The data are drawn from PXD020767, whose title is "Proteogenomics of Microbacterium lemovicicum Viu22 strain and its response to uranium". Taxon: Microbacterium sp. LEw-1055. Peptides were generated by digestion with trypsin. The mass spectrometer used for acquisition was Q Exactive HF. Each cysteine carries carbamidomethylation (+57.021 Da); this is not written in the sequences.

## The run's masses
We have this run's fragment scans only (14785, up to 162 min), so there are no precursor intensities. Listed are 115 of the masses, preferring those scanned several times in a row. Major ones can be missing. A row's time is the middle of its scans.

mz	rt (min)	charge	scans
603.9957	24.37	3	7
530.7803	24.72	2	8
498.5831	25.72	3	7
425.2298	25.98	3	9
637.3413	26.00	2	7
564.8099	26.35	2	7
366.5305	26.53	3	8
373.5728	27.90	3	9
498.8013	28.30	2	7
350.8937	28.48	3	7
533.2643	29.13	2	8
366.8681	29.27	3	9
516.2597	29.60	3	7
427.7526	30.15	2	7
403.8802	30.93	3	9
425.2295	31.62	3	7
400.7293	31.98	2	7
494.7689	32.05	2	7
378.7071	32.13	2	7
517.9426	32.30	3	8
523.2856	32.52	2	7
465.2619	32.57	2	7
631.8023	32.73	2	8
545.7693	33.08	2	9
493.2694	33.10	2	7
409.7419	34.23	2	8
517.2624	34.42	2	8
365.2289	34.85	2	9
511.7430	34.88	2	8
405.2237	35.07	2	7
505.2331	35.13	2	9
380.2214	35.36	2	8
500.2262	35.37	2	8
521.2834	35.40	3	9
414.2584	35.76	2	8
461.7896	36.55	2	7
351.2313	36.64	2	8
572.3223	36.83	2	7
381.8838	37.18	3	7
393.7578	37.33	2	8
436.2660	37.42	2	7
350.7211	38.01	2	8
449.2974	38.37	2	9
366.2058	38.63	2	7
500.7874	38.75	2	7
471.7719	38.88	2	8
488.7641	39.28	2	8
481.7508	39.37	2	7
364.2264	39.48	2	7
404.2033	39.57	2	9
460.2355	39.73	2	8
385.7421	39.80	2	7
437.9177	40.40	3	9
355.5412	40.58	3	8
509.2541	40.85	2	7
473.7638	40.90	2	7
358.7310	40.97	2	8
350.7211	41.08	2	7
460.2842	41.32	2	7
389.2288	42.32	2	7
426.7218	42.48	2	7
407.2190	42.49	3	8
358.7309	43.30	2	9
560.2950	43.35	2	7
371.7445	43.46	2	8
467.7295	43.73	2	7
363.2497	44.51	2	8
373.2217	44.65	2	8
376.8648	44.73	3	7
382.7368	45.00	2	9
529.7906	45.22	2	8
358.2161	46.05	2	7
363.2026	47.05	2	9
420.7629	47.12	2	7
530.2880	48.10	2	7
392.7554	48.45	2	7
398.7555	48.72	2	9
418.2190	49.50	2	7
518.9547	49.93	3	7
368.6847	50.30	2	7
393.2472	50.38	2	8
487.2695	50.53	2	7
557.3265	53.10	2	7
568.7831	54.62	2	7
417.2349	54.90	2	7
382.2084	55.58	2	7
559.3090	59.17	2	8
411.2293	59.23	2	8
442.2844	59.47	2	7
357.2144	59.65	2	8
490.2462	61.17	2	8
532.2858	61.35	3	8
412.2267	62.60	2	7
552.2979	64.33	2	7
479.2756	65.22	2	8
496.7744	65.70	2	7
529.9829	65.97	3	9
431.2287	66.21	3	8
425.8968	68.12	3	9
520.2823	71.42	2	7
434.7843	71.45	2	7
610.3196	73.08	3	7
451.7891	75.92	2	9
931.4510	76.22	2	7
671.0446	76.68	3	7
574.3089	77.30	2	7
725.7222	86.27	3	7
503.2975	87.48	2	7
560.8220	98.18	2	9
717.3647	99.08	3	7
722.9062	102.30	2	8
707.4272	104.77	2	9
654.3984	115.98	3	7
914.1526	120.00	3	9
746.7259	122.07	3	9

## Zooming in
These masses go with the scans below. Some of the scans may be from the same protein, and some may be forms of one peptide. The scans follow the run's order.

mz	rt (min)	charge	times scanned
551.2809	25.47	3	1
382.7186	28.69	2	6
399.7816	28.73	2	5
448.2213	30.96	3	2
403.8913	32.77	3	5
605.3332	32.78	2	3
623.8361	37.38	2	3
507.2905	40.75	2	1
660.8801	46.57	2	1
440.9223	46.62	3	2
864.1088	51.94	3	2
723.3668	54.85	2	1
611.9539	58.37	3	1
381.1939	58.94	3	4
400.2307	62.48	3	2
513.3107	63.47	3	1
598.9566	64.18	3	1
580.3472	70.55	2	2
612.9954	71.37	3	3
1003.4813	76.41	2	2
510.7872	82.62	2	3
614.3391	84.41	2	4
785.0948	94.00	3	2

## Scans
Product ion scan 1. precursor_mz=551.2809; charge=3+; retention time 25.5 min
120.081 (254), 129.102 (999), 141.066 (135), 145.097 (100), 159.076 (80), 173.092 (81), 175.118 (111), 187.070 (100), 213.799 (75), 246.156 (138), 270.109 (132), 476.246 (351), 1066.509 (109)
Peak annotations:
imm(F)	120.081
internal TA-28	145.097
a(2)	159.076
internal TA	173.092
y(1)	175.118
b(2)	187.070
y(2)	246.156
b(3)-18	270.109
y(4)	476.246
y(9)	1066.509
Leading candidate: ADTAVKDAEFKTEAR - 90%

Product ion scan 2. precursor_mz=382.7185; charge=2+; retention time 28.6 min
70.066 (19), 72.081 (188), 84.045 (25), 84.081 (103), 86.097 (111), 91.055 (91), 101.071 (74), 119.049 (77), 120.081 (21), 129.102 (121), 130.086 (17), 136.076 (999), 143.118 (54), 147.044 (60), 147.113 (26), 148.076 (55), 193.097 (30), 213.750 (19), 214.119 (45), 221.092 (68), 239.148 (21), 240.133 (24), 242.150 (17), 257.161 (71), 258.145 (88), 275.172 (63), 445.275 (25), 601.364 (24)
Peak annotations:
imm(V)	72.081
imm(Q-17)	84.045
imm(K-17)	84.081
imm(L/I)	86.097
imm(Q)	101.071
y(1)-18	129.102
y(1)-17	130.086
imm(Y)	136.076
y(1)	147.113
a(2)	193.097
internal GVG	214.119
b(2)	221.092
internal IQ	242.150
y(2)-18	257.161
y(2)-17	258.145
y(2)	275.172
y(4)	445.275
y(6)	601.364
Leading candidate: YGVGIQK - 99%

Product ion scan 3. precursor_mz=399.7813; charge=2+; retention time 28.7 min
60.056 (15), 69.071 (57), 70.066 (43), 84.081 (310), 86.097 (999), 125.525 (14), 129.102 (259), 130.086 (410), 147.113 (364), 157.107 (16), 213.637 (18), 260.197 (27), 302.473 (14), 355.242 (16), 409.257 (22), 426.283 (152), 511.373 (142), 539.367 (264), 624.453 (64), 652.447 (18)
Peak annotations:
imm(K-17)	84.081
imm(L/I)	86.097
y(1)-18	129.102
y(1)-17	130.086
y(1)	147.113
y(2)	260.197
b(3)	355.242
b(4)-17	409.257
b(4)	426.283
a(5)	511.373
b(5)	539.367
a(6)	624.453
b(6)	652.447
Leading candidate: RVVALIK - 99%
From: Large ribosomal subunit protein uL22 (rplV, A0A147F585, Microbacterium testaceum)

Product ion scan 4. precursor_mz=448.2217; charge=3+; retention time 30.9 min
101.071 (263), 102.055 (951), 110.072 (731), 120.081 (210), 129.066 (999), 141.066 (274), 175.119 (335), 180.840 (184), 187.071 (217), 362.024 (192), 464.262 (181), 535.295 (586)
Peak annotations:
a(2)	101.071
imm(E)	102.055
imm(H)	110.072
imm(F)	120.081
b(2)	129.066
y(1)	175.119
internal GE	187.071
y(4)	464.262
y(5)	535.295
Leading candidate: AGELGENHAAFAR - 90%

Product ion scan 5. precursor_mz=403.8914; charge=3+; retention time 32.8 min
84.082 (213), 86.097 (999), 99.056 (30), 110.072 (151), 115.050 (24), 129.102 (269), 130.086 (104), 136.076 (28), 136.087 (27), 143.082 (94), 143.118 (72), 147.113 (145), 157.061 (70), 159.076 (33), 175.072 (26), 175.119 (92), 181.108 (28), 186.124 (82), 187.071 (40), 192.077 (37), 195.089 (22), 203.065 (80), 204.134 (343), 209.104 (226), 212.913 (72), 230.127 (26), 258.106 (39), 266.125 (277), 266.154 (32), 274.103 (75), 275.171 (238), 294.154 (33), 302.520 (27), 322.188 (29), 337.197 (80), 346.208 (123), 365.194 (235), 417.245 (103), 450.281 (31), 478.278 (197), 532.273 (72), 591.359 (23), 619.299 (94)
Peak annotations:
imm(K-17)	84.082
imm(L/I)	86.097
imm(H)	110.072
y(1)-18	129.102
y(1)-17	130.086
internal AA	143.082
y(1)	147.113
internal DA-28	159.076
internal SD-28	175.072
a(2)	181.108
y(2)-18	186.124
internal DA	187.071
internal HG	195.089
internal SD	203.065
y(2)	204.134
b(2)	209.104
internal DAA	258.106
b(3)	266.125
internal SDA	274.103
y(3)	275.171
internal HGV	294.154
a(4)	337.197
y(4)	346.208
b(4)	365.194
y(5)	417.245
a(5)	450.281
b(5)	478.278
y(6)	532.273
b(6)	591.359
y(7)	619.299
Leading candidate: AHGVLLSDAAAGK - 99%

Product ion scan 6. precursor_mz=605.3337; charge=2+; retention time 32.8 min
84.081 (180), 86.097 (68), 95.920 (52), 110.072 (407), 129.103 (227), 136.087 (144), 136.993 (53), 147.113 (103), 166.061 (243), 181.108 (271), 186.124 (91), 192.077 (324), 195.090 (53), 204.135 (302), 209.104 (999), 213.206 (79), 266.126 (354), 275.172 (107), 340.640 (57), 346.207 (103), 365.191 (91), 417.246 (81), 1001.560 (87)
The same neutral mass as scan 5, at another charge and at about the same time. Shared peaks include that scan's b(2), b(3), b(4), y(1), y(2), y(3), y(4) and y(5).
Peak annotations:
imm(K-17)	84.081
imm(L/I)	86.097
imm(H)	110.072
y(1)-18	129.103
y(1)	147.113
a(2)	181.108
y(2)-18	186.124
internal HG	195.090
y(2)	204.135
b(2)	209.104
b(3)	266.126
y(3)	275.172
y(4)	346.207
b(4)	365.191
y(5)	417.246
y(11)	1001.560
Leading candidate: AHGVLLSDAAAGK - 99%

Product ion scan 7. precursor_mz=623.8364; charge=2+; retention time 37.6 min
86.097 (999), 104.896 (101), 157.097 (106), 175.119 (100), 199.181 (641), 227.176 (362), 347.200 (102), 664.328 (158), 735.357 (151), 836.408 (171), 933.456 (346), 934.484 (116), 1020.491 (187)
Peak annotations:
imm(L/I)	86.097
y(1)	175.119
a(2)	199.181
b(2)	227.176
y(3)	347.200
y(6)	664.328
y(7)	735.357
y(8)	836.408
y(9)	933.456
y(10)	1020.491
Leading candidate: LLSPTATSEATR - 99%

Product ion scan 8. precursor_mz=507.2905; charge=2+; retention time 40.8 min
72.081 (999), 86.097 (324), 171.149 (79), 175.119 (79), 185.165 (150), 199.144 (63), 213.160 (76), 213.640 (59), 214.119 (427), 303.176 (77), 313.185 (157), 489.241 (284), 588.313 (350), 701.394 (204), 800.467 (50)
Peak annotations:
imm(V)	72.081
imm(L/I)	86.097
internal VV-28	171.149
y(1)	175.119
internal VI-28	185.165
internal VV	199.144
internal VI	213.160
b(3)	214.119
y(3)	303.176
b(4)	313.185
y(5)	489.241
y(6)	588.313
y(7)	701.394
y(8)	800.467
Leading candidate: GGVVIVGEGAR - 99%

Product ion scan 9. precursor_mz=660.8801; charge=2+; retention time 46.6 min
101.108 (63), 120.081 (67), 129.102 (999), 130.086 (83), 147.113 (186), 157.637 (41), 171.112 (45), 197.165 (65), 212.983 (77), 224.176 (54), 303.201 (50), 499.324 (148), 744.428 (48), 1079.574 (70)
Peak annotations:
a(1)	101.108
imm(F)	120.081
y(1)-18	129.102
y(1)-17	130.086
y(1)	147.113
b(2)-18	224.176
y(3)	303.201
y(5)	499.324
y(8)	744.428
y(11)	1079.574
Leading candidate: KLSFTGSTPVGVK - 90%
From: Succinate-semialdehyde dehydrogenase (RSA3_17190, A0A147F2Q1, Microbacterium testaceum)

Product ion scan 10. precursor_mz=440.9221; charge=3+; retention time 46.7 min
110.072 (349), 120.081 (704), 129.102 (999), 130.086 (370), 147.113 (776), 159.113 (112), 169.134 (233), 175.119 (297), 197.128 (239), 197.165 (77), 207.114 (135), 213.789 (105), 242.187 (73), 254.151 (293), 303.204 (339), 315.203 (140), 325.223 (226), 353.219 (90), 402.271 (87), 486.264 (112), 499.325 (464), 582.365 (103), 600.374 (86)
The same neutral mass as scan 9, at another charge and at about the same time. Recurring here: that scan's y(1), y(3) and y(5).
Peak annotations:
imm(F)	120.081
y(1)-18	129.102
y(1)-17	130.086
y(1)	147.113
internal PV-28	169.134
internal PV	197.128
b(2)	242.187
internal PVG	254.151
y(3)	303.204
internal PVGV	353.219
y(4)	402.271
y(5)	499.325
y(6)-18	582.365
y(6)	600.374
Leading candidate: KLSFTGSTPVGVK - 99%
From: Succinate-semialdehyde dehydrogenase (RSA3_17190, A0A147F2Q1, Microbacterium testaceum)

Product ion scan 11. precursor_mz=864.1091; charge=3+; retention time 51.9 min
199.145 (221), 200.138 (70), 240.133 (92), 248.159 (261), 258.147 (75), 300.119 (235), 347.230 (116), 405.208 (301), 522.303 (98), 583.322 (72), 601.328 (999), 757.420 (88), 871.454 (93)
Peak annotations:
b(2)	200.138
internal PAA	240.133
internal PSD	300.119
y(5)	405.208
b(6)-18	522.303
y(7)-18	583.322
y(7)	601.328
y(9)	757.420
y(10)	871.454
Leading candidate: AKTPAAPAPSDAPSDGTALNGVPVGGSGK - 60%

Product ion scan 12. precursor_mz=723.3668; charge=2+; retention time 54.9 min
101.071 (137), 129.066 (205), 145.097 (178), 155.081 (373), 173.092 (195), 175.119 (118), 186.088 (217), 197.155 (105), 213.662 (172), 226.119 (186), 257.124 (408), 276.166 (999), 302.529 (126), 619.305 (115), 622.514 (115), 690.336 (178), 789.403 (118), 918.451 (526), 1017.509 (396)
Peak annotations:
imm(Q)	101.071
internal AG	129.066
a(2)	145.097
b(2)-18	155.081
b(2)	173.092
y(1)	175.119
internal GQ	186.088
b(3)-18	226.119
internal AGQ	257.124
y(2)	276.166
y(5)	619.305
y(6)	690.336
y(7)	789.403
y(8)	918.451
y(9)	1017.509
Leading candidate: ATAGQVEVAIDDTR - 99%

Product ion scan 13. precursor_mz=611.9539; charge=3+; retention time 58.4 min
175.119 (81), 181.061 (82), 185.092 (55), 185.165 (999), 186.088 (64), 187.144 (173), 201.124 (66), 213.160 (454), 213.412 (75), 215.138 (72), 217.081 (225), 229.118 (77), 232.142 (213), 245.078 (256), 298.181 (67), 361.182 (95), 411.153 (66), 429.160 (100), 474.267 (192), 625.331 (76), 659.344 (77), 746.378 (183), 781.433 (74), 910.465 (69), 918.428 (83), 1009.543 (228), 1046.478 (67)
Peak annotations:
y(1)	175.119
internal GAG	186.088
a(2)	217.081
y(2)	232.142
b(2)	245.078
y(3)	361.182
b(4)-18	429.160
y(4)	474.267
y(6)	659.344
y(7)	746.378
y(9)	918.428
y(11)	1046.478
Leading candidate: DETTIVEGAGDSGQIEGR - 99%

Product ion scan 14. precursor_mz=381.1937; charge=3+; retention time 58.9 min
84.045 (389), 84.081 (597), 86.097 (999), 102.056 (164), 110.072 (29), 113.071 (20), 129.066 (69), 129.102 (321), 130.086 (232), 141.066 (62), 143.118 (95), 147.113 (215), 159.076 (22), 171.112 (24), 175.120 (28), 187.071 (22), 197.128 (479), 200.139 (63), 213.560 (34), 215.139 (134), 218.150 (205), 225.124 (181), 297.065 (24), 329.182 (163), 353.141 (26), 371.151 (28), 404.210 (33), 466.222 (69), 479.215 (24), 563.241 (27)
Peak annotations: none
Leading candidate: no confident match

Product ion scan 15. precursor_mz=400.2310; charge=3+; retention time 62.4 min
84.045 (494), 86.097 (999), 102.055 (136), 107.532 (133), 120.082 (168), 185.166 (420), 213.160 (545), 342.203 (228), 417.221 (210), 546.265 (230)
Peak annotations:
imm(E-18)	84.045
imm(L/I)	86.097
imm(E)	102.055
a(2)	185.166
b(2)	213.160
b(3)	342.203
y(3)	417.221
y(4)	546.265
Leading candidate: VLEVLVEQNR - 90%

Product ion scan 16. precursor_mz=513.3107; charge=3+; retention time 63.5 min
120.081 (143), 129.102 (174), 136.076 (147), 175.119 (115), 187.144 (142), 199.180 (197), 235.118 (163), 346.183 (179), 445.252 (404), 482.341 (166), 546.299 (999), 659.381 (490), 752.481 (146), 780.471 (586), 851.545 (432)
Peak annotations:
b(2)-17^2	120.081
y(1)	175.119
y(3)	346.183
y(4)	445.252
b(4)	482.341
y(5)	546.299
y(6)	659.381
a(8)	752.481
b(8)	780.471
Leading candidate: VRLIPGSGVITVNGR - 99%

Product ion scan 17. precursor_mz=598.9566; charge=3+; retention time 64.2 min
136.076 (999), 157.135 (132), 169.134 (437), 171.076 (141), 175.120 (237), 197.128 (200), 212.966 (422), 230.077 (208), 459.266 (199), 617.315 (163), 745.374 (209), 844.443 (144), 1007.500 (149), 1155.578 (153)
Peak annotations:
imm(Y)	136.076
internal PV-28	169.134
y(1)	175.120
internal PV	197.128
internal ND	230.077
y(5)	617.315
y(6)	745.374
y(7)	844.443
y(8)	1007.500
Leading candidate: TNDNPVFYVQYAHAR - 90%
From: Arginine--tRNA ligase (argS, A0A4Y3QI05, Microbacterium testaceum)

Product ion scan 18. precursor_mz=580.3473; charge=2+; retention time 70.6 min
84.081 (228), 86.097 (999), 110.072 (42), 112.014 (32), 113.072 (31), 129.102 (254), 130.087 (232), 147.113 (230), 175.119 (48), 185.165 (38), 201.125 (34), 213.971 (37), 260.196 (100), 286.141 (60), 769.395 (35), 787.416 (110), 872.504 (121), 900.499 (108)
Peak annotations:
imm(K-17)	84.081
imm(L/I)	86.097
y(1)-18	129.102
y(1)-17	130.087
y(1)	147.113
internal LS	201.125
y(2)	260.196
b(7)-18	769.395
b(7)	787.416
a(8)	872.504
b(8)	900.499
Leading candidate: GREIMLSLLK - 85%
From: Pyruvate dehydrogenase (Acetyl-transferring), homodimeric type (aceE, A0ACD4BAR4, Microbacterium maritypicum)

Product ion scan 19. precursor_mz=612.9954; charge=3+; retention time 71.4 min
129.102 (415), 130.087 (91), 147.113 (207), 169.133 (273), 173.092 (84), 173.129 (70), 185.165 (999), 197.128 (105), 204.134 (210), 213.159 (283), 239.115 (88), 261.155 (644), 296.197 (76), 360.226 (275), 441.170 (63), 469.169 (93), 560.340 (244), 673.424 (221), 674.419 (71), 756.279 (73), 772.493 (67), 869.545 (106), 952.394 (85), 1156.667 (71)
Peak annotations:
y(1)-18	129.102
y(1)-17	130.087
y(1)	147.113
internal PV-28	169.133
a(2)	185.165
internal PV	197.128
y(2)	204.134
b(2)	213.159
internal TH	239.115
y(3)	261.155
y(4)	360.226
internal DDTH	469.169
y(6)	560.340
y(7)	673.424
y(8)	772.493
y(9)	869.545
y(12)	1156.667
Leading candidate: IVDDTHEGTPVLSLVGGK - 99%

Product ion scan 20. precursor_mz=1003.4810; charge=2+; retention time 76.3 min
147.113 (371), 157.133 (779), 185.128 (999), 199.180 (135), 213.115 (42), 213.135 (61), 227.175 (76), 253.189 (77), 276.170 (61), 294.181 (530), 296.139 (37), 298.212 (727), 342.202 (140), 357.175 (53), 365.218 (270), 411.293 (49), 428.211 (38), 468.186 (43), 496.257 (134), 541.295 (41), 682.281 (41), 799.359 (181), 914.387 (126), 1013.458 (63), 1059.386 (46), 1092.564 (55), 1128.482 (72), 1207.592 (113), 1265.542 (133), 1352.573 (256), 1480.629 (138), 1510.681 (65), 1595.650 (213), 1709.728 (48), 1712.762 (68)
Peak annotations:
y(1)	147.113
a(2)	157.133
b(2)	185.128
internal IL-28	199.180
internal IL	227.175
y(2)-18	276.170
y(2)	294.181
b(3)	298.212
internal LLD	342.202
internal LDGA	357.175
y(3)	365.218
b(4)	411.293
y(4)	496.257
y(7)	799.359
y(8)	914.387
y(9)	1013.458
b(11)	1092.564
y(10)	1128.482
b(12)	1207.592
y(11)	1265.542
y(12)	1352.573
y(14)	1480.629
b(15)	1510.681
y(15)	1595.650
b(17)	1712.762
Leading candidate: AILLDGASHDVDSSEMAFK - 99%
From: Elongation factor G (fusA, A0A4Y3QGD4, Microbacterium testaceum)

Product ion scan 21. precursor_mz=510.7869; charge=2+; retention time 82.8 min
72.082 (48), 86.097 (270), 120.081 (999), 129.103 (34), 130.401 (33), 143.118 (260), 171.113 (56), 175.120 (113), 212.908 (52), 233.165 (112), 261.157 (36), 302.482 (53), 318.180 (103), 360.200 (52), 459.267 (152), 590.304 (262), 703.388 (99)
Peak annotations:
imm(V)	72.082
imm(L/I)	86.097
imm(F)	120.081
a(2)	143.118
b(2)	171.113
y(1)	175.120
internal LF-28	233.165
internal LF	261.157
b(3)	318.180
y(3)	360.200
y(4)	459.267
y(5)	590.304
y(6)	703.388
Leading candidate: GLFLMVGQR - 99%

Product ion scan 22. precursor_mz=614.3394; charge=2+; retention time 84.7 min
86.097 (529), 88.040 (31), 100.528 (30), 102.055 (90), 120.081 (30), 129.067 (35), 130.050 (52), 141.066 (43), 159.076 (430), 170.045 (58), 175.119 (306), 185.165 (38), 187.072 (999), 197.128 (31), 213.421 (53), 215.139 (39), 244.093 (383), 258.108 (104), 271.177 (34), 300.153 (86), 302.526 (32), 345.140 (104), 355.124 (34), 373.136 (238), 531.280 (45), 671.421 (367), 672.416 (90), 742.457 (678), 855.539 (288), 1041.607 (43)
Peak annotations:
imm(L/I)	86.097
a(1)	88.040
imm(E)	102.055
internal AG	129.067
a(2)	159.076
y(1)	175.119
b(2)	187.072
b(3)	244.093
internal AGE	258.108
y(2)-17	271.177
internal GEI	300.153
a(4)	345.140
b(4)-18	355.124
b(4)	373.136
y(6)	671.421
y(7)	742.457
y(8)	855.539
y(10)	1041.607
Leading candidate: DAGEIAGLNVLR - 99%

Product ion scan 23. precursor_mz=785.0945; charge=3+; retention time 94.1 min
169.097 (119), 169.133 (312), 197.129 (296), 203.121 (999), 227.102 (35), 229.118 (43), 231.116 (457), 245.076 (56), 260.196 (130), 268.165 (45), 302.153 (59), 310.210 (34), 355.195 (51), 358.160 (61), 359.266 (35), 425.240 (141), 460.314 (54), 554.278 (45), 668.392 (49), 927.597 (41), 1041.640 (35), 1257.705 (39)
Peak annotations:
internal AP	169.097
internal PV-28	169.133
internal PV	197.129
a(2)	203.121
internal PE	227.102
internal LD	229.118
b(2)	231.116
internal DE	245.076
y(2)	260.196
internal VAP	268.165
b(3)	302.153
internal PVL	310.210
internal PEK	355.195
internal LDE	358.160
y(3)	359.266
internal PVLD	425.240
y(4)	460.314
y(8)	927.597
y(9)	1041.640
y(11)	1257.705
Leading candidate: MVAPVLDEIQSENPEKITVLK - 90%

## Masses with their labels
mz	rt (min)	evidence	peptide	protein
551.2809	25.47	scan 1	ADTAVKDAEFKTEAR	-
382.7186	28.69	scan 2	YGVGIQK	-
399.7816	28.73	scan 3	RVVALIK	rplV
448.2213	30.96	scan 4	AGELGENHAAFAR	-
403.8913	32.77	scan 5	AHGVLLSDAAAGK	-
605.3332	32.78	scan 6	AHGVLLSDAAAGK	-
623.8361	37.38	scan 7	LLSPTATSEATR	-
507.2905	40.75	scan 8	GGVVIVGEGAR	-
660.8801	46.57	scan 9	KLSFTGSTPVGVK	Succinate-semialdehyde dehydrogenase (A0A147F2Q1)
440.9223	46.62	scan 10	KLSFTGSTPVGVK	Succinate-semialdehyde dehydrogenase (A0A147F2Q1)
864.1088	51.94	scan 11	AKTPAAPAPSDAPSDGTALNGVPVGGSGK (uncertain)	-
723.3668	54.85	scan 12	ATAGQVEVAIDDTR	-
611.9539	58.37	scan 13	DETTIVEGAGDSGQIEGR	-
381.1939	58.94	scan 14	unassigned	-
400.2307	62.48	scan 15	VLEVLVEQNR	-
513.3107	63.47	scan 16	VRLIPGSGVITVNGR	-
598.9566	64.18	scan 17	TNDNPVFYVQYAHAR	argS
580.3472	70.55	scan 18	GREIMLSLLK	aceE
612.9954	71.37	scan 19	IVDDTHEGTPVLSLVGGK	-
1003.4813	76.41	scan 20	AILLDGASHDVDSSEMAFK	fusA
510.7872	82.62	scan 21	GLFLMVGQR	-
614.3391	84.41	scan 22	DAGEIAGLNVLR	-
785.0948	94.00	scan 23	MVAPVLDEIQSENPEKITVLK	-